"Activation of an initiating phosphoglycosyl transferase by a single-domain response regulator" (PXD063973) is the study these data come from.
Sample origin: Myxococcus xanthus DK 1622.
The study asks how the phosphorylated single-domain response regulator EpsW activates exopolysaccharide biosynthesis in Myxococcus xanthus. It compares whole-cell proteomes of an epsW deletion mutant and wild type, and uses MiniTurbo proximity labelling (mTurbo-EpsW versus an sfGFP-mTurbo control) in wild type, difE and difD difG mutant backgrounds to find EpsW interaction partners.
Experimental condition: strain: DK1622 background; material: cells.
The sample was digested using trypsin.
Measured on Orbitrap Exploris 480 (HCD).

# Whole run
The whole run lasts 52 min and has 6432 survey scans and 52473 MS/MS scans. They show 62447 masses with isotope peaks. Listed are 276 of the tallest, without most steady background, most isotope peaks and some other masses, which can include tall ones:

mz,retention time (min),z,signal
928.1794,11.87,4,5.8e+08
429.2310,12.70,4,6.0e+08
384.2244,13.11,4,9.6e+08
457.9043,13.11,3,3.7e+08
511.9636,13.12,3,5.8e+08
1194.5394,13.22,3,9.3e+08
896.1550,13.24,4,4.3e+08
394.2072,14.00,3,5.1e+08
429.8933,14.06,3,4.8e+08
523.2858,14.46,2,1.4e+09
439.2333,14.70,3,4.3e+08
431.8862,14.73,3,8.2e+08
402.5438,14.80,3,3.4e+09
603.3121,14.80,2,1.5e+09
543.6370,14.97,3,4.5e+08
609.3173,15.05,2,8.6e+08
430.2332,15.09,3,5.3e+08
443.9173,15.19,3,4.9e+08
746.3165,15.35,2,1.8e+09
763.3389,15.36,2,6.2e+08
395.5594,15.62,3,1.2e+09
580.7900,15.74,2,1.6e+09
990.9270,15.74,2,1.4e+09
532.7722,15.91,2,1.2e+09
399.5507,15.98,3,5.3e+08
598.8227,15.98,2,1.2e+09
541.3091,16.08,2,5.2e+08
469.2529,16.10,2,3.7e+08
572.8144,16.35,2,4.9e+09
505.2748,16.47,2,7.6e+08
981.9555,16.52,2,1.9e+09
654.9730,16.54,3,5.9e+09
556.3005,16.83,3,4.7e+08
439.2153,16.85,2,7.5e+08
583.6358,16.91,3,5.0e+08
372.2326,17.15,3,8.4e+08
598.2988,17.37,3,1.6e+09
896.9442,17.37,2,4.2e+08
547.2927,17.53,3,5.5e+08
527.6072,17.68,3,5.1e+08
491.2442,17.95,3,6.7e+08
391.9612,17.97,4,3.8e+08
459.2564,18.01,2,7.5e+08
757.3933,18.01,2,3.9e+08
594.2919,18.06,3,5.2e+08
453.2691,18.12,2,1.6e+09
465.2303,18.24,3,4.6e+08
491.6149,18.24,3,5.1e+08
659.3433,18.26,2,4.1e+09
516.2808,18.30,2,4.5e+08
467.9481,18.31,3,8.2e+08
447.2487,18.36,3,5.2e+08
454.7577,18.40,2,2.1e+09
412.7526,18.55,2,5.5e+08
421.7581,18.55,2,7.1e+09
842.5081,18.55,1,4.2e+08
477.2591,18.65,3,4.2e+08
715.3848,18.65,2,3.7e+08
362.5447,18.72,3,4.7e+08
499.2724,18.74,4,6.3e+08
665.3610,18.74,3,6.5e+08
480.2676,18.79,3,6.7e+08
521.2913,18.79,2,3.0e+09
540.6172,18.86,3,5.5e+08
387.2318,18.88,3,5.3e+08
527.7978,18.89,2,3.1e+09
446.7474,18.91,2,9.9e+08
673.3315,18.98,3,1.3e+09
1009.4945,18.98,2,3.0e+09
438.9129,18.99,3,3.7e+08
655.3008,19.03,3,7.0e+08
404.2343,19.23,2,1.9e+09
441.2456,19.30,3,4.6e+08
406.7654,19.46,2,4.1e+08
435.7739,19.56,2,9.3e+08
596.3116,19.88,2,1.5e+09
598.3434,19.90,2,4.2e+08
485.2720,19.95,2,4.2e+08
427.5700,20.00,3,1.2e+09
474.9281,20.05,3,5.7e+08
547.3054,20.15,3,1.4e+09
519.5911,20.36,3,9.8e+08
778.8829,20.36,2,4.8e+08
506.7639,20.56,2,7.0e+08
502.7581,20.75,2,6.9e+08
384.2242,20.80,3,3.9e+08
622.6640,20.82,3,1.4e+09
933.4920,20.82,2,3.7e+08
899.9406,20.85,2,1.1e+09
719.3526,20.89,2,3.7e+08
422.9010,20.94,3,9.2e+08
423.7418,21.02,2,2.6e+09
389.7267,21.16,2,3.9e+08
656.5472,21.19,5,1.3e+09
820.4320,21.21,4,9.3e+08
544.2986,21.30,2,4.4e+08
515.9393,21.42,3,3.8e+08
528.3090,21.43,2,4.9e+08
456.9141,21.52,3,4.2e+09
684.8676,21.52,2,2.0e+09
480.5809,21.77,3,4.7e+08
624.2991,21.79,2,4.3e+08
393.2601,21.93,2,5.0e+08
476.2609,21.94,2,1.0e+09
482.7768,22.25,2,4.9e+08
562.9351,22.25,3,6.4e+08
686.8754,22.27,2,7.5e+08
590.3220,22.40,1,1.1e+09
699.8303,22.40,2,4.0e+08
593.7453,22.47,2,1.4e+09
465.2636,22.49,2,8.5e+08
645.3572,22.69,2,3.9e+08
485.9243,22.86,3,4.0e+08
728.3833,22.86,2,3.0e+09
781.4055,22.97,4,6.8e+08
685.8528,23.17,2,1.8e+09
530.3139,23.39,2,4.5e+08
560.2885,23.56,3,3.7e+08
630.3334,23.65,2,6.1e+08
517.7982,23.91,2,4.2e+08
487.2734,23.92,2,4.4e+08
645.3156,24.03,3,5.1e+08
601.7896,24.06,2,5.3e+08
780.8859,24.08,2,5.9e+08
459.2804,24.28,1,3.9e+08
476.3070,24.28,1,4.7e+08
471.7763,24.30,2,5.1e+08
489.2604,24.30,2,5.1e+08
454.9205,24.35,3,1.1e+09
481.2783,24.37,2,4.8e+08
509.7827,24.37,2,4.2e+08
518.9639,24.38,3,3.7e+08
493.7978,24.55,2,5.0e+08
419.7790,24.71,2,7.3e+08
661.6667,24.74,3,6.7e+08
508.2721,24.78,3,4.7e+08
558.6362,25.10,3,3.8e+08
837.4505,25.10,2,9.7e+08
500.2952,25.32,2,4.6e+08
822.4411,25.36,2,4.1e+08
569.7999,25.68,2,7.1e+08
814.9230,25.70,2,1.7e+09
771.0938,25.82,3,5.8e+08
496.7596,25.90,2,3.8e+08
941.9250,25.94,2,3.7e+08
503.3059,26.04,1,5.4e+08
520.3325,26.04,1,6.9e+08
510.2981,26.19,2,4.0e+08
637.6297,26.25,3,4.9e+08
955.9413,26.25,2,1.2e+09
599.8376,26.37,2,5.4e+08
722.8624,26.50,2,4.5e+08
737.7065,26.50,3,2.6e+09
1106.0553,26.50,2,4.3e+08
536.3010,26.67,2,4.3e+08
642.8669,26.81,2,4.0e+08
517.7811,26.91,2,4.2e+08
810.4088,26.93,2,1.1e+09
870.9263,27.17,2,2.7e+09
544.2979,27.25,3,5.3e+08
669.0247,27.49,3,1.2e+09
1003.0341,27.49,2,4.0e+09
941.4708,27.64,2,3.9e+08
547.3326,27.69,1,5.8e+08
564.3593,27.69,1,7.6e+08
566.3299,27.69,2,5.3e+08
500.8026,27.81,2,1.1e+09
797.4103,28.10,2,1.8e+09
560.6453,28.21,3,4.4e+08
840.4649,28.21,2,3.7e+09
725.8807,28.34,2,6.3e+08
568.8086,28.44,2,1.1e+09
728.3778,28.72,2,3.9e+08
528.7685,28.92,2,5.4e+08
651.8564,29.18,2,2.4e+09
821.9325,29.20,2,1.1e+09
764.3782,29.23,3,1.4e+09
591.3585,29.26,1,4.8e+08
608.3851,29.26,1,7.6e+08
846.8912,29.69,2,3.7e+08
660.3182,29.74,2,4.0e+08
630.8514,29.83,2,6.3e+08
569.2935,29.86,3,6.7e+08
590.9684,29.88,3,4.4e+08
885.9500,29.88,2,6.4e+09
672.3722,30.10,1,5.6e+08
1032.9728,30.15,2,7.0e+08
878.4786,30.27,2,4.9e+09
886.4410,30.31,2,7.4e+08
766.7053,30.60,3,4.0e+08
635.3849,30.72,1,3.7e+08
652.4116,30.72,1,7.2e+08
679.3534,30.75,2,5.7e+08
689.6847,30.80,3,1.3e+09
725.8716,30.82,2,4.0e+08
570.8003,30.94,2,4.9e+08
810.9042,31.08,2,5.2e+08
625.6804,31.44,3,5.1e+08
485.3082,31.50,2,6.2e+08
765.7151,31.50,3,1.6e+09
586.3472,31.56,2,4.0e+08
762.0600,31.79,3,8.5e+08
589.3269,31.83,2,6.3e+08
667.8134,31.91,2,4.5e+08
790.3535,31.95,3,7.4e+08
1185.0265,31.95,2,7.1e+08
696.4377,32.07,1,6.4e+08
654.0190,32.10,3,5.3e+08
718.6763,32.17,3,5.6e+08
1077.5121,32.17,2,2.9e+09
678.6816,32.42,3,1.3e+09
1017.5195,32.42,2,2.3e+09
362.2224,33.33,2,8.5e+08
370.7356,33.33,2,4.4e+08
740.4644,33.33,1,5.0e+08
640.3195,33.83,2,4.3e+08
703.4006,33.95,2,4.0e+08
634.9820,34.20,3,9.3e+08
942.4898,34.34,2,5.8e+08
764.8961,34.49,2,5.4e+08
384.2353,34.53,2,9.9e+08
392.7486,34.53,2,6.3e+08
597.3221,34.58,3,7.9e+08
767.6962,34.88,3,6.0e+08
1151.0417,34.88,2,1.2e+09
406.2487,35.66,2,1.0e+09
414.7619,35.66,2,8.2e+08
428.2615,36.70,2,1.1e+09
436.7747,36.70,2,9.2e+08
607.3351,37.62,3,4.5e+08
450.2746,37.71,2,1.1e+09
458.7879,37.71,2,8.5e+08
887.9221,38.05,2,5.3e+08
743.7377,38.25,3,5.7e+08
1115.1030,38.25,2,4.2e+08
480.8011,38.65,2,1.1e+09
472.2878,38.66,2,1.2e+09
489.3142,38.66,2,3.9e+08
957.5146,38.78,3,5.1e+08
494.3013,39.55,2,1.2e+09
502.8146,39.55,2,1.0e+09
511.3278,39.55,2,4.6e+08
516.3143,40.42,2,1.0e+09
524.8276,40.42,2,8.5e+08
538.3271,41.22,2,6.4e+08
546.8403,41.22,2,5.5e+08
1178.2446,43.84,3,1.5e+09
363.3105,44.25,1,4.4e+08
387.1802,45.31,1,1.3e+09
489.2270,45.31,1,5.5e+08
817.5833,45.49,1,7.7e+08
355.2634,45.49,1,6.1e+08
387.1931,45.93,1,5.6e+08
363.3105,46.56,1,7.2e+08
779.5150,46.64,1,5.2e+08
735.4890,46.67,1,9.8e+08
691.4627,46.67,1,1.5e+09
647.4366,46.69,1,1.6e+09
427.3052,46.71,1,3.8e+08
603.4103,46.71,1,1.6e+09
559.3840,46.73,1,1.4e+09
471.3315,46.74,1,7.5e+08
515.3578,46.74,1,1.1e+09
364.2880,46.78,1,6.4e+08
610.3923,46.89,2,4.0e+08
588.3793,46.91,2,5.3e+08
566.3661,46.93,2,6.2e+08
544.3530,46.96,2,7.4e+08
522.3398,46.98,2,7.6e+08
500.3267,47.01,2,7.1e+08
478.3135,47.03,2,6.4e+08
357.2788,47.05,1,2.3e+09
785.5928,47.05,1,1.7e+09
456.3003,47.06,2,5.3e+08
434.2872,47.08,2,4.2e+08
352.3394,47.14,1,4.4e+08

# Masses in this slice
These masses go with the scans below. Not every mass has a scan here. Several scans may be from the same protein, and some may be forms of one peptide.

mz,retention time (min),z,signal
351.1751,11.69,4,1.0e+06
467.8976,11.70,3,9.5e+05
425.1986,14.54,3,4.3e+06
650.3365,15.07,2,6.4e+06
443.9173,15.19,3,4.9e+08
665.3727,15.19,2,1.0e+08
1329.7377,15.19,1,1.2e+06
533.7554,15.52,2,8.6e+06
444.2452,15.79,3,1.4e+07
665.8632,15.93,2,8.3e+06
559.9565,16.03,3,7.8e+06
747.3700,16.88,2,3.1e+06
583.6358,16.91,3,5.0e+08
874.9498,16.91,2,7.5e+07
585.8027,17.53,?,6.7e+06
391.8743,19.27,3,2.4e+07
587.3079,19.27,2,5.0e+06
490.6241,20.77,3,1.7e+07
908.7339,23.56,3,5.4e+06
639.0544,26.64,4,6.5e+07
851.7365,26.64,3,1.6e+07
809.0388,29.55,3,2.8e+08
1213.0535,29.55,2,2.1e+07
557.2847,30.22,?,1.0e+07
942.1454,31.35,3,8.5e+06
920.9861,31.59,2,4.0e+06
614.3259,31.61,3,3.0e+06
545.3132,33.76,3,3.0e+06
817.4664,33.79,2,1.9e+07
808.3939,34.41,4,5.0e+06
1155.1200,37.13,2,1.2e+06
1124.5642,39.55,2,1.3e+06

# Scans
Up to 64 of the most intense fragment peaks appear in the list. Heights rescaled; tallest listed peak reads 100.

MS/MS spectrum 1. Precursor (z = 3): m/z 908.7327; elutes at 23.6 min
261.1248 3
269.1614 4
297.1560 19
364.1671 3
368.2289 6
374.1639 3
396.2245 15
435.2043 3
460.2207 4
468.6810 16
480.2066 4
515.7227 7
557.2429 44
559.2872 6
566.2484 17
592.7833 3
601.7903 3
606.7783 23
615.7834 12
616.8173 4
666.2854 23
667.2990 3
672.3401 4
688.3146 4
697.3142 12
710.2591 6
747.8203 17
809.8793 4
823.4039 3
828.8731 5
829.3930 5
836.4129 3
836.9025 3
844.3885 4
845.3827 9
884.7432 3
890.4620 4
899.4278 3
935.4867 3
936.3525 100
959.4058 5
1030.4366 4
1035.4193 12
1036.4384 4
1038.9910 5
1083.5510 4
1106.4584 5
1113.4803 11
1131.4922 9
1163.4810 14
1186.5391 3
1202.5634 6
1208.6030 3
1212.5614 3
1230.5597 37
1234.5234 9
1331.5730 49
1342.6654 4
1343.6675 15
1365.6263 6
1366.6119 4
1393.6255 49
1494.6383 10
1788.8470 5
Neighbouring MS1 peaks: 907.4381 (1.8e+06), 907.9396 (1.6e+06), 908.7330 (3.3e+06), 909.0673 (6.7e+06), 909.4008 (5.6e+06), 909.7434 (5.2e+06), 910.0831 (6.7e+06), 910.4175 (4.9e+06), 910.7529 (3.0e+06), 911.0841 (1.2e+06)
Putative peptide: C[Carbamidomethyl]GRPPFEDATVYPAGAVPEC[Carbamidomethyl]DAC[Carbamidomethyl]GK [99%]
Peak annotations: y3 (364.1671); y4 (435.2043); y6 (710.2591); y8 (936.3525); y8 2+ (468.6810); y9 (1035.4193); y10 (1106.4584); y11 (1163.4810); y12 (1234.5234); y13 (1331.5730); y13 2+ (666.2854); y14 (1494.6383); y14 2+ (747.8203); b3 (374.1639); b7 (844.3885); b8 (959.4058); b8 2+ (480.2066); b9 (1030.4366); b9 2+ (515.7227); b10 (1131.4922); b10 2+ (566.2484); b11 (1230.5597); b11 2+ (615.7834); b12 (1393.6255); b12 2+ (697.3142); b15 2+ (809.8793); b16 2+ (845.3827); b17 (1788.8470); b10-H2O (1113.4803); b10-H2O 2+ (557.2429); b11-H2O (1212.5614); b11-H2O 2+ (606.7783); b12-H2O 2+ (688.3146); a11 (1202.5634); a12 (1365.6263); YP internal (261.1248); PAGA internal (297.1560); PAGAV internal (396.2245)

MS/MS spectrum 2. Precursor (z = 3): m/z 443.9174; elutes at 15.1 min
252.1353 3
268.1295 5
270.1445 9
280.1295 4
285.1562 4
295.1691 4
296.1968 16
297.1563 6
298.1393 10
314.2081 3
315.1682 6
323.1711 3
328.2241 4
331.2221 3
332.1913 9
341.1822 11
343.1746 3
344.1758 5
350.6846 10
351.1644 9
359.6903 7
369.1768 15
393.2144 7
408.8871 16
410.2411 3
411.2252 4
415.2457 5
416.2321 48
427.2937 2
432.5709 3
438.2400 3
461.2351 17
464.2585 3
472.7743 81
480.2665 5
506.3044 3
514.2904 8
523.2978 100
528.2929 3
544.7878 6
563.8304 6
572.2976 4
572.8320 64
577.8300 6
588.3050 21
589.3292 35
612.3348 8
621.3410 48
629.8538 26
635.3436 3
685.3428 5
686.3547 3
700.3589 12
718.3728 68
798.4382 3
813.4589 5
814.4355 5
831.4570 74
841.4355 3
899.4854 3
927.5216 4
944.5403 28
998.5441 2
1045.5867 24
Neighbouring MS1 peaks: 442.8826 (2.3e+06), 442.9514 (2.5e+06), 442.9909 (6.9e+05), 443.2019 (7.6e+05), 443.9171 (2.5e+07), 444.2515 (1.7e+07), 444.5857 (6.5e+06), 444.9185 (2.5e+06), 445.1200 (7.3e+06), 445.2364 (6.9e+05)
Putative peptide: ANVTLLEKENAK [99%]
Peak annotations: y3 (332.1913); y4 (461.2351); y5 (589.3292); y5 2+ (295.1691); y6 (718.3728); y6 2+ (359.6903); y7 (831.4570); y7 2+ (416.2321); y8 (944.5403); y8 2+ (472.7743); y9 (1045.5867); y9 2+ (523.2978); y10 2+ (572.8320); y11 2+ (629.8538); b3 (285.1562); b9 (998.5441); y3-NH3 (315.1682); y5-NH3 (572.2976); y6-H2O (700.3589); y6-H2O 2+ (350.6846); y7-NH3 (814.4355); y8-NH3 (927.5216); y8-NH3 2+ (464.2585); y9-H2O 2+ (514.2904); y10-H2O 2+ (563.8304); y11-NH3 2+ (621.3410); b3-NH3 (268.1295); b4-NH3 (369.1768); prec-NH3 3+ (438.2400); VTL-H2O internal (296.1968); VTL internal (314.2081); TLL internal (328.2241); VTLL internal (427.2937)

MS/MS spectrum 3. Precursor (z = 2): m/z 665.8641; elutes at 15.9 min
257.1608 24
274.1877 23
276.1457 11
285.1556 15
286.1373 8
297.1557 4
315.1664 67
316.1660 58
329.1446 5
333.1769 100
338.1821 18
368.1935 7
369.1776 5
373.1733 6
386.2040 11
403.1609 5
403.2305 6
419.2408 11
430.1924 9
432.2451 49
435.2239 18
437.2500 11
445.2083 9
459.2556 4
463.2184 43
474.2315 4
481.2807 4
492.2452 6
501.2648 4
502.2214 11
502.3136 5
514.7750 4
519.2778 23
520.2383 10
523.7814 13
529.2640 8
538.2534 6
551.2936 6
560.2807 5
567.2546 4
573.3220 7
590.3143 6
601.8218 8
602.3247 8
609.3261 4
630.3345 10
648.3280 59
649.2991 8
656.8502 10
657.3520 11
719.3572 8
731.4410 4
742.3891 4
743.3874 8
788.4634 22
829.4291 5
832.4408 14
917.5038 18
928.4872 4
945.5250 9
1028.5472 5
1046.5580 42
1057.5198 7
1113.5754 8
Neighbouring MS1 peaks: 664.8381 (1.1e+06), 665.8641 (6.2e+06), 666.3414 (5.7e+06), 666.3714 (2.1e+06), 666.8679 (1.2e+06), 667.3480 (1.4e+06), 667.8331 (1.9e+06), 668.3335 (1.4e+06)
Relative to scan 2, this peptide measures about 0.98 Da heavier. Shared peaks include that scan's b3. Shifted by that mass: scan 2's y3 to 333.1769, y5 to 590.3143, y6 to 719.3572, y7 to 832.4408, y8 to 945.5250.
Putative peptide: ANVTLLEKEN[Deamidated]AK [95%]
Peak annotations: y3 (333.1769); y5 (590.3143); y6 (719.3572); y7 (832.4408); y8 (945.5250); y10 2+ (573.3220); b3 (285.1556); b4 (386.2040); b10 (1113.5754); y3-H2O (315.1664); b4-H2O (368.1935); b4-NH3 (369.1776); b5-H2O (481.2807); a3 (257.1608); prec-NH3 2+ (657.3520); KEN[Deamidated] internal (373.1733)

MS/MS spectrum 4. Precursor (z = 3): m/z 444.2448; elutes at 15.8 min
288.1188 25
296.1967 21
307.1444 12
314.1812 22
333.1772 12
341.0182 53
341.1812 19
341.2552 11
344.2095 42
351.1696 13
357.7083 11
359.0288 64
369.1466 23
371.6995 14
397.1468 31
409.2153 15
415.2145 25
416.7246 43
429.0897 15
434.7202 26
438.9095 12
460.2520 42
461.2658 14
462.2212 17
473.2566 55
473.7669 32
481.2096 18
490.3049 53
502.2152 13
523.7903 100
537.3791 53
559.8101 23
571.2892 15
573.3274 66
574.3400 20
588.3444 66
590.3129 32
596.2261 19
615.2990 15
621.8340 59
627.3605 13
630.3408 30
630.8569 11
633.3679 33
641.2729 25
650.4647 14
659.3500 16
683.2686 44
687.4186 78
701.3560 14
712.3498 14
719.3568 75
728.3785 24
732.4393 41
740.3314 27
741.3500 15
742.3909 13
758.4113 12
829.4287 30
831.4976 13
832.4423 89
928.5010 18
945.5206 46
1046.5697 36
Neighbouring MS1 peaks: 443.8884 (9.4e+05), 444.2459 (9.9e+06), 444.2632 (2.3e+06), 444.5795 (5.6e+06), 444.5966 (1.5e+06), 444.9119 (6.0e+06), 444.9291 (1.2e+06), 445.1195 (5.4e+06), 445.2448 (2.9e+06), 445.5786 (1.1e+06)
Same neutral mass as scan 3, at another charge and at about the same time. The peaks in common include that scan's y3, y5, y6, y7, y8 and y10 2+.
Putative peptide: ANVTLLEKEN[Deamidated]AK [95%]
Peak annotations: y3 (333.1772); y4 (462.2212); y5 (590.3129); y6 (719.3568); y7 (832.4423); y7 2+ (416.7246); y8 (945.5206); y9 (1046.5697); y9 2+ (523.7903); y10 2+ (573.3274); y11 2+ (630.3408); y6-H2O (701.3560); y8-NH3 (928.5010); y11-NH3 2+ (621.8340); EKEN[Deamidated] internal (502.2152)

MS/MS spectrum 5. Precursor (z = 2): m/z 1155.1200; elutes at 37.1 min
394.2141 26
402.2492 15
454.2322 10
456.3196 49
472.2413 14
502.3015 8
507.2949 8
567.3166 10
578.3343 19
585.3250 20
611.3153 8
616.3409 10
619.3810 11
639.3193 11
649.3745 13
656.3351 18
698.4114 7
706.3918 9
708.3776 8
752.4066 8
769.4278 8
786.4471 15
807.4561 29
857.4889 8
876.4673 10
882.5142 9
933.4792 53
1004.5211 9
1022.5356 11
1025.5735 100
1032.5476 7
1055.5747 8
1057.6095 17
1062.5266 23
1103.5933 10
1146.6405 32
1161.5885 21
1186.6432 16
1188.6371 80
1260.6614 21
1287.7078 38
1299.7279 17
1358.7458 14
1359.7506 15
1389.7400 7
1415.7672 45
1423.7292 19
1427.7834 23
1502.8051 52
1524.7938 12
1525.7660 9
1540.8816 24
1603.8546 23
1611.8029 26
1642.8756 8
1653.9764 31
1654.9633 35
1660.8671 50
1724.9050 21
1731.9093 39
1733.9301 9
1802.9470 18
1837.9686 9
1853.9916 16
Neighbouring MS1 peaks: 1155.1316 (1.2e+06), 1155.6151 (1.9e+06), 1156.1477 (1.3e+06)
Putative peptide: FVFLAAGTSGAVYPAAGIVDQVR [99%]
Peak annotations: y3 (402.2492); y5 (616.3409); y7 (786.4471); y8 (857.4889); y10 (1025.5735); y11 (1188.6371); y12 (1287.7078); y13 (1358.7458); y14 (1415.7672); y14 2+ (708.3776); y15 (1502.8051); y16 (1603.8546); y17 (1660.8671); y18 (1731.9093); y19 (1802.9470); b3 (394.2141); b4 (507.2949); b5 (578.3343); b6 (649.3745); b7 (706.3918); b11 (1022.5356); y7-NH3 (769.4278); y17-H2O (1642.8756); b9-H2O (876.4673); b10-H2O (933.4792); b11-H2O (1004.5211); b12-H2O (1103.5933); y13 13C (1359.7506)
Likely co-fragmented peptide: EGITAILSTYVVEPQFQGQTK/2 at m/z 1155.11, with b5 (472.2413); b6 (585.3250); b7 (698.4114); y9 (1062.5266); y10 (1161.5885); y11 (1260.6614); y12 (1423.7292); y14 (1611.8029); y16 (1837.9686)

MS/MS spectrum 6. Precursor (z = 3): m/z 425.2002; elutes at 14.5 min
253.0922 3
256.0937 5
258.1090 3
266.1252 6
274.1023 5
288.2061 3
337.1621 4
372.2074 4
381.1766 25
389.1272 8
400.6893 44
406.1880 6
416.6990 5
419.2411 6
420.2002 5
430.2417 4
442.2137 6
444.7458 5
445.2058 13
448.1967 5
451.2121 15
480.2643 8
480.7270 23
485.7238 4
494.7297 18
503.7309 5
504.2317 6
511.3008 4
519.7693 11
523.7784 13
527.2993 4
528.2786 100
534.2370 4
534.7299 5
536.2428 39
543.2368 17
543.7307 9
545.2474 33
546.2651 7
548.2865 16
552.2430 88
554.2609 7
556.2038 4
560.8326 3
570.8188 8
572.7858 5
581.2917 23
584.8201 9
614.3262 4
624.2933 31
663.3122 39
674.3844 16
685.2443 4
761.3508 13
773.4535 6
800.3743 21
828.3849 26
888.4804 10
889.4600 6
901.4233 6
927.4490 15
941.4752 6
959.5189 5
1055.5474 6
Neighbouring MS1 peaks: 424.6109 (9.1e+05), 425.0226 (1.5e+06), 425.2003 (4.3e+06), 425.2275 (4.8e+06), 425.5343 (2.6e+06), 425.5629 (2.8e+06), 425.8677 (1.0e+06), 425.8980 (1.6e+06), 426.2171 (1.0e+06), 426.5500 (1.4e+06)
Putative peptide: GIDSTHDEMLR [99%]
Peak annotations: y2 (288.2061); y3 (419.2411); y4 (548.2865); y5 (663.3122); y6 (800.3743); y6 2+ (400.6893); y7 (901.4233); y7 2+ (451.2121); y8 2+ (494.7297); y9 2+ (552.2430); y7-H2O 2+ (442.2137); y8-H2O 2+ (485.7238); y9-H2O 2+ (543.2368); y9-NH3 2+ (543.7307)

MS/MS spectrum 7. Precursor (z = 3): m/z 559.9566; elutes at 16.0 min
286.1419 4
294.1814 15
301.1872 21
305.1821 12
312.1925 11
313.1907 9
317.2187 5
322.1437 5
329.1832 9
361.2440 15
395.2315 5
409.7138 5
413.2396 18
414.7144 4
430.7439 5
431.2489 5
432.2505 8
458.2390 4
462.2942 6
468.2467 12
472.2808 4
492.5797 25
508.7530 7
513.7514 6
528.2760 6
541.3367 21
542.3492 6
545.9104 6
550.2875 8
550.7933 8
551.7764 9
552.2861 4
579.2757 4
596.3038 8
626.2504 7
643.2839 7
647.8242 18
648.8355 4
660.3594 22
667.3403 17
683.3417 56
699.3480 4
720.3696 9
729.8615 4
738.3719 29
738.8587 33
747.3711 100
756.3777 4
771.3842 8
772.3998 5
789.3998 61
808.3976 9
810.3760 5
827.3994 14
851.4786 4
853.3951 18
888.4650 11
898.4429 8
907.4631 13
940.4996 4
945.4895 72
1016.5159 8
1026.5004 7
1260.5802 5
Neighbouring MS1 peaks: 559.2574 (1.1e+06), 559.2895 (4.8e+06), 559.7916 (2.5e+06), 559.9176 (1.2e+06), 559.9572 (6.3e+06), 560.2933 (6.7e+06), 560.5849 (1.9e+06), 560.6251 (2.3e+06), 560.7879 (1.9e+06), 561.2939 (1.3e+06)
Putative peptide: AIQAGRDDLAAQYASK [99%]
Peak annotations: y3 (305.1821); y4 (468.2467); y5 (596.3038); y6 (667.3403); y7 (738.3719); y12 2+ (647.8242); y13 2+ (683.3417); y14 2+ (747.3711); b3 (313.1907); b8 (827.3994); y5-NH3 (579.2757); y7-H2O (720.3696); y14-NH3 2+ (738.8587); b8-NH3 (810.3760)

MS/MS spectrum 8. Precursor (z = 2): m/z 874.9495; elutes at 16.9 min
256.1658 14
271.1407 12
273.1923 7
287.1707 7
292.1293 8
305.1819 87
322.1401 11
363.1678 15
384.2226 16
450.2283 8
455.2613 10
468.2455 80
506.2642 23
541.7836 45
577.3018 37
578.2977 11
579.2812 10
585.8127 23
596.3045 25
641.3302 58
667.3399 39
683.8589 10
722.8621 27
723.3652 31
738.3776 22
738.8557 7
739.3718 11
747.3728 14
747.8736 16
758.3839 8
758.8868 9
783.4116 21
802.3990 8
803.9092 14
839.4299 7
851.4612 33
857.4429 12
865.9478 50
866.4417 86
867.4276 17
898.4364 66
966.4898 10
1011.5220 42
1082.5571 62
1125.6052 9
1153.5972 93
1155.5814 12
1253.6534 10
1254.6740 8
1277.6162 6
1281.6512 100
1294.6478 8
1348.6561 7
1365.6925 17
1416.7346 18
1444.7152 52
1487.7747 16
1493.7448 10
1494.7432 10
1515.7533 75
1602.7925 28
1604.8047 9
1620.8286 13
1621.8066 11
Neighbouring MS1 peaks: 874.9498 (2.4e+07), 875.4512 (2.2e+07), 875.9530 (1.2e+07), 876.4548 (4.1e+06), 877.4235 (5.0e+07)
Compared with scan 7, the neutral mass is about 71.04 Da heavier. Shared peaks include that scan's y3, y4, y5, y6, y7 and y14 2+. Shifted by that mass: scan 7's b3 to 384.2226 (b4 here), b8 to 898.4364 (b9 here).
Putative peptide: AAIQAGRDDLAAQYASK [99%]
Peak annotations: y3 (305.1819); y4 (468.2455); y5 (596.3045); y6 (667.3399); y7 (738.3776); y8 (851.4612); y9 (966.4898); y12 (1294.6478); y14 (1493.7448); y14 2+ (747.3728); y15 2+ (803.9092); y16 2+ (839.4299); b3 (256.1658); b4 (384.2226); b5 (455.2613); b8 (783.4116); b9 (898.4364); b10 (1011.5220); b10 2+ (506.2642); b11 (1082.5571); b11 2+ (541.7836); b12 (1153.5972); b12 2+ (577.3018); b13 (1281.6512); b13 2+ (641.3302); b14 (1444.7152); b14 2+ (722.8621); b15 (1515.7533); b15 2+ (758.3839); b16 (1602.7925); y3-H2O (287.1707); y5-H2O (578.2977); y5-NH3 (579.2812); y12-NH3 (1277.6162); y13-NH3 (1348.6561); y14-NH3 2+ (738.8557); a12 (1125.6052); a13 (1253.6534); prec-H2O 2+ (865.9478); prec-NH3 2+ (866.4417); AAQ internal (271.1407); QY internal (292.1293); YAS internal (322.1401); AQY internal (363.1678); b14 2+ 13C (723.3652); y14 2+ 13C (747.8736); b15 2+ 13C (758.8868); y14 13C (1494.7432)

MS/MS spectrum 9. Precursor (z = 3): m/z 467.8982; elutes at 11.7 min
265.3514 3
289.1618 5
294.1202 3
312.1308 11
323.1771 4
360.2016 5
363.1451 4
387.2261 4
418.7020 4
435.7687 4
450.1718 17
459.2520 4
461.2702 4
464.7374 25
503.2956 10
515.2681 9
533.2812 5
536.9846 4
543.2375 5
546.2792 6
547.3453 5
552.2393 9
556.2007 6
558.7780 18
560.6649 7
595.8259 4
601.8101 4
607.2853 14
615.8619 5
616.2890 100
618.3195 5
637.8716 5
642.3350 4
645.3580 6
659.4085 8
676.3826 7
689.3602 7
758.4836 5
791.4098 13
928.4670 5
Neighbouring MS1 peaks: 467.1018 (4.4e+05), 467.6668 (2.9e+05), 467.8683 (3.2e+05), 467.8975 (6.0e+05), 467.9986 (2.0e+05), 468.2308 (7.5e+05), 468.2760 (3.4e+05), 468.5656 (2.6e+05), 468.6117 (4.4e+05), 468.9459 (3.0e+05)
Relative to scan 6, this peptide measures about 128.09 Da heavier. Shifted by that mass, divided by the ion's charge: that scan's y3 to 547.3453 (y4 here), y4 to 676.3826 (y5 here), y5 to 791.4098 (y6 here), y6 to 928.4670 (y7 here), y6 2+ to 464.7374 (y7 2+ here).
Putative peptide: GIDSTHDEMLRK [99%]
Peak annotations: y4 (547.3453); y5 (676.3826); y6 (791.4098); y7 (928.4670); y7 2+ (464.7374); y8 2+ (515.2681); y9 2+ (558.7780); y10 2+ (616.2890); y10-H2O 2+ (607.2853)

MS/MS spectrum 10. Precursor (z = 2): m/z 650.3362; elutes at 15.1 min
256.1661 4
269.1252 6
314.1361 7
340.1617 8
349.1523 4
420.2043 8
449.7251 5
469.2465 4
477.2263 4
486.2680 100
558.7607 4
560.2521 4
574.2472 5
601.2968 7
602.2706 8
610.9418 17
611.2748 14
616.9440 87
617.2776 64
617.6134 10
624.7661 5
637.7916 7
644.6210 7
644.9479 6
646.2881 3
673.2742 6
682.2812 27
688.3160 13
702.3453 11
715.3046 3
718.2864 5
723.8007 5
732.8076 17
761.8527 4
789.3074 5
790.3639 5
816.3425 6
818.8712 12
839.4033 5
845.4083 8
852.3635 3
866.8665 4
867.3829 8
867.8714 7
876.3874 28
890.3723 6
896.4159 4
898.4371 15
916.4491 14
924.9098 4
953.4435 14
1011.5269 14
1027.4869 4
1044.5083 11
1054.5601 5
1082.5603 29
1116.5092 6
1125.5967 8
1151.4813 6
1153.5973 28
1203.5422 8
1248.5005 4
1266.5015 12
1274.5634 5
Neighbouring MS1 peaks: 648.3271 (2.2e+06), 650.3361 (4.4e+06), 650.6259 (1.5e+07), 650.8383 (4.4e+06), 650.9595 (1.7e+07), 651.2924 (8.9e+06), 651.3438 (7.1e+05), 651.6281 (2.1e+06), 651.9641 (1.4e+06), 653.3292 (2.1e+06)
Relative to scan 8, the neutral mass is about 449.23 Da lighter. The peaks in common include that scan's b3, b9, b10, b11 and b12. Shifted by that mass: scan 8's y12 to 845.4083 (y8 here), y14 to 1044.5083 (y10 here).
Putative peptide: AAIQAGRDDLAAQ [99%]
Peak annotations: y8 (845.4083); y9 (916.4491); y10 (1044.5083); b3 (256.1661); b9 (898.4371); b9 2+ (449.7251); b10 (1011.5269); b11 (1082.5603); b12 (1153.5973); y10-NH3 (1027.4869); a11 (1054.5601); a12 (1125.5967)

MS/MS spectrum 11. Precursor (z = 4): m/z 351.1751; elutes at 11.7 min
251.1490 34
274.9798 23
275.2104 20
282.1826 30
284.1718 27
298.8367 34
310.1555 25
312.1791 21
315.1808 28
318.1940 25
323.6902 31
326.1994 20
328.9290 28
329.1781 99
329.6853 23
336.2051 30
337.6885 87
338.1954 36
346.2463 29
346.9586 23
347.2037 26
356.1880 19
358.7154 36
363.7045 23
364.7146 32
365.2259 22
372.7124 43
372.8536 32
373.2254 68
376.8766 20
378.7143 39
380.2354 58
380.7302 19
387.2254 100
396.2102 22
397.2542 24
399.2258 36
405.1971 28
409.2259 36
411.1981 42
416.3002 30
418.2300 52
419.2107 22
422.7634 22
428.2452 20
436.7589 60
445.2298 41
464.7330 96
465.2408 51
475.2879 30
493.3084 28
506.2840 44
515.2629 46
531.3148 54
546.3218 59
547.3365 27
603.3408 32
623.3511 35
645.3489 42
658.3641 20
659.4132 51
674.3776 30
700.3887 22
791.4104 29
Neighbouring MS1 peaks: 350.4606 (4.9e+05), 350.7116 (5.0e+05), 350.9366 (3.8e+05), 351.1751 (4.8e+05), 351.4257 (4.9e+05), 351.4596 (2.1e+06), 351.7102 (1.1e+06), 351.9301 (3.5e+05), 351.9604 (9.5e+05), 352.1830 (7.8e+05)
Same neutral mass as scan 9, in a different charge state and at about the same time. The peaks in common include that scan's y4, y6, y7 2+ and y8 2+.
Putative peptide: GIDSTHDEMLRK [99%]
Peak annotations: y3 (416.3002); y4 (547.3365); y6 (791.4104); y6 2+ (396.2102); y7 2+ (464.7330); y7 3+ (310.1555); y8 2+ (515.2629); y9 3+ (372.8536); y10 3+ (411.1981); y5-H2O (658.3641); y5-H2O 2+ (329.6853)

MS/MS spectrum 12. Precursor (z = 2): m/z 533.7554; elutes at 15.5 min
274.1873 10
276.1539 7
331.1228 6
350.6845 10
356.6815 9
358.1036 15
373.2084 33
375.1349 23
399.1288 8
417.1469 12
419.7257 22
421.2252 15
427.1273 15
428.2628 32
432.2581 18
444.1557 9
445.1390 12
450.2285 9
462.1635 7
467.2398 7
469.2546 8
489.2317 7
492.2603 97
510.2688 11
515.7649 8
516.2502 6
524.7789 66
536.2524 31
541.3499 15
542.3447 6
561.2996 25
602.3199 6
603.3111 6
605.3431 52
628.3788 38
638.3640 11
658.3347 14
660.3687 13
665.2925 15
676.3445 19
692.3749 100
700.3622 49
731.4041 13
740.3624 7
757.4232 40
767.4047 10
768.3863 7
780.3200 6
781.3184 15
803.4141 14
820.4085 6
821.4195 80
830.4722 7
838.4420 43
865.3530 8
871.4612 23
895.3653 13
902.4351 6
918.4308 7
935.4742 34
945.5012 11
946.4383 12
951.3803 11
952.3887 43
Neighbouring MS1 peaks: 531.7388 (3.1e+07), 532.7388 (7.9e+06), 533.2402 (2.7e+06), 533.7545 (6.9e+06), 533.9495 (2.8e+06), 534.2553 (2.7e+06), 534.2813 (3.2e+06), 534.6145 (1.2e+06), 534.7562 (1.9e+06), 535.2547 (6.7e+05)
Putative peptide: MNESIAM[Oxidation]VR [99%]
Peak annotations: y2 (274.1873); y3 (421.2252); y4 (492.2603); y5 (605.3431); y6 (692.3749); y7 (821.4195); y8 (935.4742); b3 (375.1349); b4 (462.1635); y4-CH4SO (428.2628); y5-CH4SO (541.3499); y6-CH4SO (628.3788); y7-CH4SO (757.4232); y7-H2O (803.4141); y8-CH4SO (871.4612); y8-NH3 (918.4308); b3-NH3 (358.1036); b4-H2O (444.1557); b4-NH3 (445.1390); NES internal (331.1228)

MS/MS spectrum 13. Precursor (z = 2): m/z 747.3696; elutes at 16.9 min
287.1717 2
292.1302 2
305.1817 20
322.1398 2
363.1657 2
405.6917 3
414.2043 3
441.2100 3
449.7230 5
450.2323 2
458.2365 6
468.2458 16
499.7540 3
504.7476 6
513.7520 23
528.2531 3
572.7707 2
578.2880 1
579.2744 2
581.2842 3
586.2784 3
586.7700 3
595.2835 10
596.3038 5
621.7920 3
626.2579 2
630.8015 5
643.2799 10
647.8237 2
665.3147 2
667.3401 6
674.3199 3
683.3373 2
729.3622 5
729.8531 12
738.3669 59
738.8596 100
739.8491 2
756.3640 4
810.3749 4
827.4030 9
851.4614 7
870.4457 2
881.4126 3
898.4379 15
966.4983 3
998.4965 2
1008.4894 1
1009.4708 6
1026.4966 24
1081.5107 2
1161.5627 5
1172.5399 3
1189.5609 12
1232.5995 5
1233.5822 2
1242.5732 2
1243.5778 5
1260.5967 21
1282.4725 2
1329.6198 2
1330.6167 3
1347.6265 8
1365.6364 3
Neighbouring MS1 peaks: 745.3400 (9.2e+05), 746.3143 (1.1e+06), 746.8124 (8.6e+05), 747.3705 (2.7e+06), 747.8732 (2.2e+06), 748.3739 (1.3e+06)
Relative to scan 7, the neutral mass is about 184.12 Da lighter. Recurring here: scan 7's y3, y4, y5, y6, y12 2+ and y13 2+. Shifted by that mass: scan 7's b8 to 643.2799 (b6 here).
Putative peptide: QAGRDDLAAQYASK [99%]
Peak annotations: y3 (305.1817); y4 (468.2458); y5 (596.3038); y6 (667.3401); y8 (851.4614); y9 (966.4983); y10 (1081.5107); y12 2+ (647.8237); y13 2+ (683.3373); b5 (528.2531); b6 (643.2799); b7 (756.3640); b8 (827.4030); b8 2+ (414.2043); b9 (898.4379); b9 2+ (449.7230); b10 (1026.4966); b10 2+ (513.7520); b11 (1189.5609); b11 2+ (595.2835); b12 (1260.5967); b12 2+ (630.8015); b13 (1347.6265); b13 2+ (674.3199); y3-H2O (287.1717); y4-H2O (450.2323); y5-H2O (578.2880); y5-NH3 (579.2744); b6-NH3 (626.2579); b8-NH3 (810.3749); b8-NH3 2+ (405.6917); b9-NH3 (881.4126); b9-NH3 2+ (441.2100); b10-H2O (1008.4894); b10-NH3 (1009.4708); b10-H2O 2+ (504.7476); b11-NH3 (1172.5399); b11-H2O 2+ (586.2784); b11-NH3 2+ (586.7700); b12-NH3 (1243.5778); b12-H2O 2+ (621.7920); b13-H2O (1329.6198); b13-H2O 2+ (665.3147); a9 (870.4457); a10 (998.4965); a11 (1161.5627); a12 (1232.5995); prec-NH3 2+ (738.8596); QY internal (292.1302); YAS internal (322.1398); AQY internal (363.1657)

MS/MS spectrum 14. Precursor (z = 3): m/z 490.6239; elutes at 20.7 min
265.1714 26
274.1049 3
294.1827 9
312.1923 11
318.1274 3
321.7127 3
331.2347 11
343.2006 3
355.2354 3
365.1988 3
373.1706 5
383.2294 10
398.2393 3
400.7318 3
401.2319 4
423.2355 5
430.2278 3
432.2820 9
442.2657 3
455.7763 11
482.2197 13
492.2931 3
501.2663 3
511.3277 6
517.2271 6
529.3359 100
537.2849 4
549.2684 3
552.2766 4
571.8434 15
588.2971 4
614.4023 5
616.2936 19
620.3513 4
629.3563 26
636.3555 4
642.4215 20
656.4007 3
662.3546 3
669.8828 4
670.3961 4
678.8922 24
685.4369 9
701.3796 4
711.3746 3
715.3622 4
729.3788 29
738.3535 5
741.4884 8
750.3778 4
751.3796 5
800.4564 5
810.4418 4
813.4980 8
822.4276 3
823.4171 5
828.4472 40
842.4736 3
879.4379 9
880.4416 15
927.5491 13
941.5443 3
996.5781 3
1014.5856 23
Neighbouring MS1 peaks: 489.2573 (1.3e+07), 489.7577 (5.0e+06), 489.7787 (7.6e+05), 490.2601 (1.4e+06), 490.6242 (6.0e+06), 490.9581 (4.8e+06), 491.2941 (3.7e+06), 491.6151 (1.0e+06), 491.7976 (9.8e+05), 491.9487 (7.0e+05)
Putative peptide: IVDKSGEVLPTLAK [99%]
Peak annotations: y3 (331.2347); y4 (432.2820); y5 (529.3359); y5 2+ (265.1714); y6 (642.4215); y6 2+ (321.7127); y7 (741.4884); y9 (927.5491); y10 (1014.5856); y11 2+ (571.8434); y12 2+ (629.3563); y13 2+ (678.8922); b7 (729.3788); b8 (828.4472); y5-H2O (511.3277); y10-H2O (996.5781); y12-H2O 2+ (620.3513); y13-H2O 2+ (669.8828); b7-H2O (711.3746); b8-H2O (810.4418); a7 (701.3796); a8 (800.4564); SGE internal (274.1049); LPT-H2O internal (294.1827); LPT internal (312.1923); VDK internal (343.2006); SGEV internal (373.1706); PTLA internal (383.2294); VDKS internal (430.2278)

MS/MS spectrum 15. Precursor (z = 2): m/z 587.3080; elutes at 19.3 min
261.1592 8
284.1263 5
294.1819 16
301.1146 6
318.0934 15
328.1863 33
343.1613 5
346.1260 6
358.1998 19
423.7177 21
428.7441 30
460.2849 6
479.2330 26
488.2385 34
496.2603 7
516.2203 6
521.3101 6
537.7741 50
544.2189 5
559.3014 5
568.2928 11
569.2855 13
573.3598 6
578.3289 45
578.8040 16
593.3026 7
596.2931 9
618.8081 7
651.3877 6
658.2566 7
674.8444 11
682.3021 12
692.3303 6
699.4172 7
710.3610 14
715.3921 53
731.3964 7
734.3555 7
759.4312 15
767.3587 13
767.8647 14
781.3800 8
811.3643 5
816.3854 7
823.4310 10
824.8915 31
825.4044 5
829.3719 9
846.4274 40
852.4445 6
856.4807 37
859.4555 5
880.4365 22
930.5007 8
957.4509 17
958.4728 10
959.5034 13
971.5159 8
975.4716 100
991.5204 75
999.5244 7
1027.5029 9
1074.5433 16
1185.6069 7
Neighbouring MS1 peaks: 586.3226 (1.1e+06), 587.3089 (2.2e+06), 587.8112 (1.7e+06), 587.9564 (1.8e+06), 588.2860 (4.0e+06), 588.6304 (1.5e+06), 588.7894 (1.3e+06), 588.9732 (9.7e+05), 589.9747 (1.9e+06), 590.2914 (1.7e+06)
Putative peptide: VVEMHGNLFK [99%]
Peak annotations: y2 (294.1819); y4 (521.3101); y5 (578.3289); y6 (715.3921); y6 2+ (358.1998); y7 (846.4274); y7 2+ (423.7177); y8 (975.4716); y8 2+ (488.2385); y9 (1074.5433); y9 2+ (537.7741); b3 (328.1863); b5 (596.2931); b7 (767.3587); b8 (880.4365); b9 (1027.5029); y8-H2O (957.4509); y8-H2O 2+ (479.2330); a5 (568.2928); a8 (852.4445); prec-NH3 2+ (578.8040); LF internal (261.1592)
Likely co-fragmented peptide: INDAYGHPAGDYVLTR/3 at m/z 587.96, with b3 (343.1613); y5 (651.3877); y7 (823.4310); y9 (991.5204); y11 (1185.6069)

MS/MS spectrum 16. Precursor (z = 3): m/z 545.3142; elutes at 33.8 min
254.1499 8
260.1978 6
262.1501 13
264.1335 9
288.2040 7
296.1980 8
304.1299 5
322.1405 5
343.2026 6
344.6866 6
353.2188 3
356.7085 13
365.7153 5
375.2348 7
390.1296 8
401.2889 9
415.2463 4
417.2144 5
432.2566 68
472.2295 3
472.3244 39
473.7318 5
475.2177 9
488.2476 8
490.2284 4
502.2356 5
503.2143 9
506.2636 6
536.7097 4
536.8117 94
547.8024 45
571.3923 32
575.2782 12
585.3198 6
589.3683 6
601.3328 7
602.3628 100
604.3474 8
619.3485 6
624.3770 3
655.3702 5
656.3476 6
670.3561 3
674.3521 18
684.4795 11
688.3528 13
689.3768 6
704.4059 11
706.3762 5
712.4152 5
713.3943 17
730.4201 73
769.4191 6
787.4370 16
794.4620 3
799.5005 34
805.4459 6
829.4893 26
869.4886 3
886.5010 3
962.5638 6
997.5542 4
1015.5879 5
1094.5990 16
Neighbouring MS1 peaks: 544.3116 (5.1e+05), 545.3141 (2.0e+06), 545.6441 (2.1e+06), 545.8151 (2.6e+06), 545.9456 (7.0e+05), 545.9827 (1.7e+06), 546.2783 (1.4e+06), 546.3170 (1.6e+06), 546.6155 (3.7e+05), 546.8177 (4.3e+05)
Putative peptide: YGTIALSVVQGIGISR [99%]
Peak annotations: y2 (262.1501); y3 (375.2348); y4 (432.2566); y6 (602.3628); y7 (730.4201); y7 2+ (365.7153); y8 (829.4893); y8 2+ (415.2463); y10 (1015.5879); b3 (322.1405); b5 (506.2636); b6 (619.3485); b7 (706.3762); b8 (805.4459); y7-H2O (712.4152); y7-NH3 (713.3943); y7-H2O 2+ (356.7085); b3-H2O (304.1299); b4-H2O (417.2144); b5-H2O (488.2476); b6-H2O (601.3328); b8-H2O (787.4370); b9-H2O (886.5010)

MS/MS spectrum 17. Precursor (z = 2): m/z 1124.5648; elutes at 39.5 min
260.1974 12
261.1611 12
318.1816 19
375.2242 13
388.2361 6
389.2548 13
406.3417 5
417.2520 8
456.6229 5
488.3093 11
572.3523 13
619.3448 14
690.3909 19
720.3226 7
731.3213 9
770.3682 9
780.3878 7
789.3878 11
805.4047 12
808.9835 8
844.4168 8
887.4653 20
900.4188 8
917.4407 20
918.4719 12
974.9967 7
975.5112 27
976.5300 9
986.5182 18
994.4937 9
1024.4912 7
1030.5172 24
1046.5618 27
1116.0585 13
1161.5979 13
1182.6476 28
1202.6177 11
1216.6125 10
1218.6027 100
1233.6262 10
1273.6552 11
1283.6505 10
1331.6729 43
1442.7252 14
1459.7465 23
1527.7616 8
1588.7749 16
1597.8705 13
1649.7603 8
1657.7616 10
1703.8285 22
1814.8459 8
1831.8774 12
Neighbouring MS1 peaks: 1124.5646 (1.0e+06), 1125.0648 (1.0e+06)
Putative peptide: LFGVQDEQIGDAGLDAMLDLK [99%]
Peak annotations: y2 (260.1974); y3 (375.2242); y4 (488.3093); y5 (619.3448); y6 (690.3909); y7 (805.4047); y9 (975.5112); y10 (1046.5618); y11 (1161.5979); y12 (1218.6027); y13 (1331.6729); y14 (1459.7465); y15 (1588.7749); y16 (1703.8285); y17 (1831.8774); y19 2+ (994.4937); b2 (261.1611); b3 (318.1816); b4 (417.2520); b7 (789.3878); b8 (917.4407); b9 (1030.5172); y14-NH3 (1442.7252); y17-NH3 (1814.8459); b8-NH3 (900.4188); a4 (389.2548); prec-NH3 2+ (1116.0585)

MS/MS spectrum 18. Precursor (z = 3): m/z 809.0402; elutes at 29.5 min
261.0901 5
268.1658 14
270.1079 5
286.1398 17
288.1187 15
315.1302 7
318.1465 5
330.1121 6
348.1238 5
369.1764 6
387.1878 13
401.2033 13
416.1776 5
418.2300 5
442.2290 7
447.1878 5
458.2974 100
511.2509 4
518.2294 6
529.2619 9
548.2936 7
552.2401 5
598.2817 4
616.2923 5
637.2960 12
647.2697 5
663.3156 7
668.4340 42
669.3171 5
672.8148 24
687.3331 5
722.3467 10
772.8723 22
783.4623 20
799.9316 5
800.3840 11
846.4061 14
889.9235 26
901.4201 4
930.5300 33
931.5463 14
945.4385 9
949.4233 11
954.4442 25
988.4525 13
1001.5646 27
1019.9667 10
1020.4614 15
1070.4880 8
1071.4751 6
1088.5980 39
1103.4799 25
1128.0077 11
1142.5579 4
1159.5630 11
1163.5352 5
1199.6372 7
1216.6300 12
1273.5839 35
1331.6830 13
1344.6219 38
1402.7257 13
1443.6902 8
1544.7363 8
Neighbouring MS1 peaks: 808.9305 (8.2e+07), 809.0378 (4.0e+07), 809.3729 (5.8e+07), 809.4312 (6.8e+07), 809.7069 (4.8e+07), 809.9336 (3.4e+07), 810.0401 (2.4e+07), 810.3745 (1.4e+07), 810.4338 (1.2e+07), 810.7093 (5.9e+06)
Against scan 6, this peptide measures about 1151.52 Da heavier. Shared peaks include that scan's y5, y7 and y9 2+. Moved by the same mass, divided by the ion's charge: that scan's y8 2+ to 1070.4880 (y19 2+ here).
Putative peptide: VADTMESFTVAGIDSTHDEMLR [99%]
Peak annotations: y5 (663.3156); y7 (901.4201); y8 (988.4525); y9 (1103.4799); y9 2+ (552.2401); y11 (1273.5839); y11 2+ (637.2960); y12 (1344.6219); y12 2+ (672.8148); y13 (1443.6902); y13 2+ (722.3467); y14 (1544.7363); y14 2+ (772.8723); y15 2+ (846.4061); y16 2+ (889.9235); y17 2+ (954.4442); y18 2+ (1019.9667); y19 2+ (1070.4880); y20 2+ (1128.0077); b3 (286.1398); b4 (387.1878); b5 (518.2294); b6 (647.2697); y17-H2O 2+ (945.4385); b4-H2O (369.1764); ME internal (261.0901); ADT-H2O internal (270.1079); ADT internal (288.1187); DTM-H2O internal (330.1121); DTM internal (348.1238); y18 2+ 13C (1020.4614)
Likely co-fragmented peptide: LTADQSAFDPIPLTK/2 at m/z 808.93, with b4 (401.2033); y4 (458.2974); b5 (529.2619); b6 (616.2923); y6 (668.4340); b7 (687.3331); y7 (783.4623); y8 (930.5300); b9 (949.4233); y9 (1001.5646); y10 (1088.5980); b11 (1159.5630); y12 (1331.6830); y13 (1402.7257)

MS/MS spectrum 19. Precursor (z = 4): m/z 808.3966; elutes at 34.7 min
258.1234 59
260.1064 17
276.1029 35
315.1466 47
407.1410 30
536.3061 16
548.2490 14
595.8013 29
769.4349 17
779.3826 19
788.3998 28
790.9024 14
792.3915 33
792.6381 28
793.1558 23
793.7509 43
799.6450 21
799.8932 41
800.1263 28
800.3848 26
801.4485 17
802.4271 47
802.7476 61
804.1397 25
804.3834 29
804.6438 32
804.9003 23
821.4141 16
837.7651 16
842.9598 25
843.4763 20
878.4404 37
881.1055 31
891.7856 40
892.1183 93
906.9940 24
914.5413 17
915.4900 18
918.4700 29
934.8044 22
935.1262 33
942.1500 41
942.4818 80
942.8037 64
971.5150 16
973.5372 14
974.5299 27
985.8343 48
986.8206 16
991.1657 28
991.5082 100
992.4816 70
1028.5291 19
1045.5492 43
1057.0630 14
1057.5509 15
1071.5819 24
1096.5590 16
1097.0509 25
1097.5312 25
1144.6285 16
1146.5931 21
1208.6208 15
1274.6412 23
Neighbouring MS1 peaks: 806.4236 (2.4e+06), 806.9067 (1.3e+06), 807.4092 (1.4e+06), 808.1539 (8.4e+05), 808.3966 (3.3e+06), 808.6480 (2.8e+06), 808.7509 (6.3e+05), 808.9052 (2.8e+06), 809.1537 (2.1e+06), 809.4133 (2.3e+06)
Putative peptide: MQM[Oxidation]ALESVDHTAASIEEEAEKIQANELVK [50%]; or M[Oxidation]QMALESVDHTAASIEEEAEKIQANELVK [35%]
Positional isomers that this scan does not fully resolve.
Peak annotations under the best match: y7 (801.4485); y8 (914.5413); y16 2+ (915.4900); y23 3+ (837.7651); y25 3+ (918.4700); y26 3+ (942.1500); y27 3+ (991.1657); b2 (260.1064); b3 (407.1410); y17-NH3 2+ (942.4818); y19-NH3 2+ (1028.5291); y20-H2O 2+ (1096.5590); y20-NH3 2+ (1097.0509); prec-NH3 4+ (804.1397); prec-NH3 4+ 13C (804.3834)

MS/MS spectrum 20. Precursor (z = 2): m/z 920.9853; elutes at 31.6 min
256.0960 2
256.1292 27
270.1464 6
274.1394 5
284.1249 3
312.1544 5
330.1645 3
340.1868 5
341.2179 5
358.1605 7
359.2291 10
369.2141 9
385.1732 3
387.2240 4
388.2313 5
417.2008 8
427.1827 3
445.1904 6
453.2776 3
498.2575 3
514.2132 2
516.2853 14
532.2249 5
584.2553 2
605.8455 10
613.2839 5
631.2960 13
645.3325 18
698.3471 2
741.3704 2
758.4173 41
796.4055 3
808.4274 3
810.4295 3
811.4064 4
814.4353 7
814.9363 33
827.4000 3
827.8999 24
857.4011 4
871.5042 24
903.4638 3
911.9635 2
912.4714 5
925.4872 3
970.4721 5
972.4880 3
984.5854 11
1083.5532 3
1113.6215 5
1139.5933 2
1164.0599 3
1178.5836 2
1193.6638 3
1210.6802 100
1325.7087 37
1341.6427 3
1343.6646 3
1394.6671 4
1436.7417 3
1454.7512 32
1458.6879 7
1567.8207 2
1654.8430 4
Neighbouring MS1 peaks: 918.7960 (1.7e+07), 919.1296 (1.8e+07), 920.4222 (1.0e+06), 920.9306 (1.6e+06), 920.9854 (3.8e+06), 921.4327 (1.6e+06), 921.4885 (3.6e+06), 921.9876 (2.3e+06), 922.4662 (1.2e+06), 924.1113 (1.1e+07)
Putative peptide: VSSIEDPELILEQNVR [99%]
Peak annotations: y3 (388.2313); y4 (516.2853); y5 (645.3325); y6 (758.4173); y7 (871.5042); y8 (984.5854); y9 (1113.6215); y10 (1210.6802); y10 2+ (605.8455); y12 (1454.7512); y13 (1567.8207); y14 (1654.8430); b3 (274.1394); b4 (387.2240); b6 (631.2960); b8 (857.4011); b9 (970.4721); b10 (1083.5532); y10-NH3 (1193.6638); b3-H2O (256.1292); b4-H2O (369.2141); b5-H2O (498.2575); b6-H2O (613.2839); a4 (359.2291); prec-NH3 2+ (912.4714); SIE-H2O internal (312.1544); SIE internal (330.1645); PEL internal (340.1868); IED internal (358.1605); SSIE internal (417.2008); SIED internal (445.1904)

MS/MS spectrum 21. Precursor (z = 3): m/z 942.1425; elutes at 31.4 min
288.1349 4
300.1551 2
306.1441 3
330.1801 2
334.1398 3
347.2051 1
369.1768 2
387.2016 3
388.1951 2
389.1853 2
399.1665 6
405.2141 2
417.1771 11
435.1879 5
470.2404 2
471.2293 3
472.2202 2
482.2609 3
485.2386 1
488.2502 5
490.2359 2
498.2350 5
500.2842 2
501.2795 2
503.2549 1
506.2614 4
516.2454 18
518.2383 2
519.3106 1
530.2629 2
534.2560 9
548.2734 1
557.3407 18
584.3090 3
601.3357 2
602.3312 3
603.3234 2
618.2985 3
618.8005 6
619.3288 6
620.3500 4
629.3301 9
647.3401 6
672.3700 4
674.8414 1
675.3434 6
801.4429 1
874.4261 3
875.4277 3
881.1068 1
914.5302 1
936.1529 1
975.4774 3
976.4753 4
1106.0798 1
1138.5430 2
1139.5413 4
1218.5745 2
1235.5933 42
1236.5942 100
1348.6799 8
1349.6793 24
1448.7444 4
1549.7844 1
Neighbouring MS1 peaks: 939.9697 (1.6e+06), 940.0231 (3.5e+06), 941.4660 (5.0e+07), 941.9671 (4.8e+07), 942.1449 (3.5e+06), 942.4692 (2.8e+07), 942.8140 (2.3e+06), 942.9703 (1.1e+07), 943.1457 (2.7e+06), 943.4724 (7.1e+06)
Putative peptide: ALESVDHTAASIEEEAEKIQANELVK [60%]; or something else [40%]
Peak annotations: y7 (801.4429); y8 (914.5302); b10 2+ (498.2350); b5-H2O (482.2609); prec-H2O 3+ (936.1529)

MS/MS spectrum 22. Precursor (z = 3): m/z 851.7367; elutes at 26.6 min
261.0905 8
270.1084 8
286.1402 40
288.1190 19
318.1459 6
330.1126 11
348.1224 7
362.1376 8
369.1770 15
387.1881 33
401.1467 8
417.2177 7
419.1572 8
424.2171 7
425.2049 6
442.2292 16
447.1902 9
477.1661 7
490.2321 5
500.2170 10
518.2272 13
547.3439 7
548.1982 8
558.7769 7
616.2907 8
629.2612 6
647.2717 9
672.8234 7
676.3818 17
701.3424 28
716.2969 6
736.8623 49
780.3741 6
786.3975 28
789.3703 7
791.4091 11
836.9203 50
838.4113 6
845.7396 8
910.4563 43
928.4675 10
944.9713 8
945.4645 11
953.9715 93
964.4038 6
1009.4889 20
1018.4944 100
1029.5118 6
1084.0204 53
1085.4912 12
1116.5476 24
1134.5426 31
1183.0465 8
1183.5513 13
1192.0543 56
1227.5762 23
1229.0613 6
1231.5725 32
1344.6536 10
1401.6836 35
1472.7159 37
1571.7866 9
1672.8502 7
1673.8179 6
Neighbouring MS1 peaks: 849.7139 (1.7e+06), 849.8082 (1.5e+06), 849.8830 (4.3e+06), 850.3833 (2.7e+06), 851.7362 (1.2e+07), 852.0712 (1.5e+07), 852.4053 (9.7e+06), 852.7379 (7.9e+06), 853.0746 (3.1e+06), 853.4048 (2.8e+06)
Relative to scan 18, this peptide measures about 128.09 Da heavier. Shared peaks include that scan's b3, b4, b5 and b6. Shifted by that mass, divided by the ion's charge: that scan's y5 to 791.4091 (y6 here), y7 to 1029.5118 (y8 here), y8 to 1116.5476 (y9 here), y9 to 1231.5725 (y10 here), y9 2+ to 616.2907 (y10 2+ here).
Putative peptide: VADTMESFTVAGIDSTHDEMLRK [99%]
Peak annotations: y4 (547.3439); y5 (676.3818); y6 (791.4091); y7 (928.4675); y8 (1029.5118); y9 (1116.5476); y9 2+ (558.7769); y10 (1231.5725); y10 2+ (616.2907); y11 (1344.6536); y12 (1401.6836); y12 2+ (701.3424); y13 (1472.7159); y13 2+ (736.8623); y14 (1571.7866); y14 2+ (786.3975); y15 (1672.8502); y15 2+ (836.9203); y16 2+ (910.4563); y17 2+ (953.9715); y18 2+ (1018.4944); y19 2+ (1084.0204); y20 2+ (1134.5426); y21 2+ (1192.0543); y22 2+ (1227.5762); b3 (286.1402); b4 (387.1881); b5 (518.2272); b6 (647.2717); y17-H2O 2+ (944.9713); y17-NH3 2+ (945.4645); y18-H2O 2+ (1009.4889); y21-H2O 2+ (1183.0465); b4-H2O (369.1770); b5-H2O (500.2170); b6-H2O (629.2612); b7-H2O (716.2969); b9-H2O (964.4038); a5 (490.2321); prec-H2O 3+ (845.7396); ME internal (261.0905); ADT-H2O internal (270.1084); ADT internal (288.1190); DTM-H2O internal (330.1126); DTM internal (348.1224); TME internal (362.1376); ADTM internal (419.1572); DTME internal (477.1661); y21-H2O 2+ 13C (1183.5513)

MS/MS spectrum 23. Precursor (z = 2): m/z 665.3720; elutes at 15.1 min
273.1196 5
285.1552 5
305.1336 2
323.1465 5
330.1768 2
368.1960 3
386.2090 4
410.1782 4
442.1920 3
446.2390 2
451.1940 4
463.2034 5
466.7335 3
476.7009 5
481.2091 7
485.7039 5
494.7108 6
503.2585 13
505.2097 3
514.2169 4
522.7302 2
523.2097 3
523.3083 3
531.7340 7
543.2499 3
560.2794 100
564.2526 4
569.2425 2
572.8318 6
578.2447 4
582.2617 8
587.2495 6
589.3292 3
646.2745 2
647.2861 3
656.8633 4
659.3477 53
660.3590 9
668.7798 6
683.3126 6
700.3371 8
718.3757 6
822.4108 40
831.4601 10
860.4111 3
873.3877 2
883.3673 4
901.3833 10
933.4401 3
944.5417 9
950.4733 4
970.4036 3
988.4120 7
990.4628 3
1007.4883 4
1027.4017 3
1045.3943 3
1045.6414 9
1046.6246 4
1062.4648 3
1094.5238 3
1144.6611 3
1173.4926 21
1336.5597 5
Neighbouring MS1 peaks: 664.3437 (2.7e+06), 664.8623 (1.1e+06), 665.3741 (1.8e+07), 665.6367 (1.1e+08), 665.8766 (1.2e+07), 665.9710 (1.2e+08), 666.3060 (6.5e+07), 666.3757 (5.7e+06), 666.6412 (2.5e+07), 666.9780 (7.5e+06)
The same neutral mass as scan 2, in a different charge state and at about the same time. Shared peaks include scan 2's b3, y5, y6, y7, y8, y9 2+ and y10 2+.
Putative peptide: ANVTLLEKENAK [90%]
Peak annotations: y5 (589.3292); y6 (718.3757); y7 (831.4601); y8 (944.5417); y9 2+ (523.3083); y10 (1144.6611); y10 2+ (572.8318); b3 (285.1552); b4 (386.2090); b4-H2O (368.1960); prec-NH3 2+ (656.8633)

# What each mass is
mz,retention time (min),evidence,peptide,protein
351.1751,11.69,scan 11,GIDSTHDEMLRK,PspA/IM30 family protein (Q1D0I2)
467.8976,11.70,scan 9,GIDSTHDEMLRK,PspA/IM30 family protein (Q1D0I2)
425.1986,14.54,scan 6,GIDSTHDEMLR,PspA/IM30 family protein (Q1D0I2)
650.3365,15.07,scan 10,AAIQAGRDDLAAQ,PspA/IM30 family protein (Q1D0I2)
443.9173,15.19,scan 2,ANVTLLEKENAK,PspA/IM30 family protein (Q1D0I2)
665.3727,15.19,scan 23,ANVTLLEKENAK,PspA/IM30 family protein (Q1D0I2)
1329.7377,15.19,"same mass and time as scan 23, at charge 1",ANVTLLEKENAK,PspA/IM30 family protein (Q1D0I2)
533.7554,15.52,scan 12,MNESIAM[Oxidation]VR,PspA/IM30 family protein (Q1D0I2)
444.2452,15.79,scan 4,ANVTLLEKEN[Deamidated]AK,PspA/IM30 family protein (Q1D0I2)
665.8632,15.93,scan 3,ANVTLLEKEN[Deamidated]AK,PspA/IM30 family protein (Q1D0I2)
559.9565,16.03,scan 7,AIQAGRDDLAAQYASK,PspA/IM30 family protein (Q1D0I2)
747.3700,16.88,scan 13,QAGRDDLAAQYASK,PspA/IM30 family protein (Q1D0I2)
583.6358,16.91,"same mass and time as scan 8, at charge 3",AAIQAGRDDLAAQYASK,PspA/IM30 family protein (Q1D0I2)
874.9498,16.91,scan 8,AAIQAGRDDLAAQYASK,PspA/IM30 family protein (Q1D0I2)
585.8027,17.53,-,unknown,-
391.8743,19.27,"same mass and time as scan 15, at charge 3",VVEMHGNLFK,cobB
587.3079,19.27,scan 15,VVEMHGNLFK,cobB
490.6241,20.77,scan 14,IVDKSGEVLPTLAK,cobB
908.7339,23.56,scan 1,C[Carbamidomethyl]GRPPFEDATVYPAGAVPEC[Carbamidomethyl]DAC[Carbamidomethyl]GK,cobB
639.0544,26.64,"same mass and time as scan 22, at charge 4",VADTMESFTVAGIDSTHDEMLRK,PspA/IM30 family protein (Q1D0I2)
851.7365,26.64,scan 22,VADTMESFTVAGIDSTHDEMLRK,PspA/IM30 family protein (Q1D0I2)
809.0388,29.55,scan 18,VADTMESFTVAGIDSTHDEMLR,PspA/IM30 family protein (Q1D0I2)
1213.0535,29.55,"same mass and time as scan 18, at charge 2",VADTMESFTVAGIDSTHDEMLR,PspA/IM30 family protein (Q1D0I2)
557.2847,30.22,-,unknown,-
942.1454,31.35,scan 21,ALESVDHTAASIEEEAEKIQANELVK (uncertain),"PspA/IM30 family protein (Q1D0I2), if the peptide is right"
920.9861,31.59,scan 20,VSSIEDPELILEQNVR,PspA/IM30 family protein (Q1D0I2)
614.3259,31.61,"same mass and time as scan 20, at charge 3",VSSIEDPELILEQNVR,PspA/IM30 family protein (Q1D0I2)
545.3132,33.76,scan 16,YGTIALSVVQGIGISR,secY
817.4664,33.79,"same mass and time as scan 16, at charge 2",YGTIALSVVQGIGISR,secY
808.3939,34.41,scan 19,MQM[Oxidation]ALESVDHTAASIEEEAEKIQANELVK (site uncertain),PspA/IM30 family protein (Q1D0I2)
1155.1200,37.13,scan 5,FVFLAAGTSGAVYPAAGIVDQVR,cobB
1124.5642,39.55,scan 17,LFGVQDEQIGDAGLDAMLDLK,DUF3137 domain-containing protein (Q1DDQ5)

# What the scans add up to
- Scans 1, 5, 14 and 15: 4 peptides of NAD-dependent protein deacylase (cobB, Q1D737). These scans cover residues 110-119, 125-149, 184-206 and 230-243 of its 245 residues.
- Scans 2, 3, 4, 6, 7, 8, 9, 10, 11, 12, 13, 18, 19, 20, 22 and 23: 12 peptides of PspA/IM30 family protein (MXAN_5703, Q1D0I2). These scans cover residues 17-32, 41-61, 75-91, 150-172 and 184-212 of its 245 residues. Scan 21 may belong here too.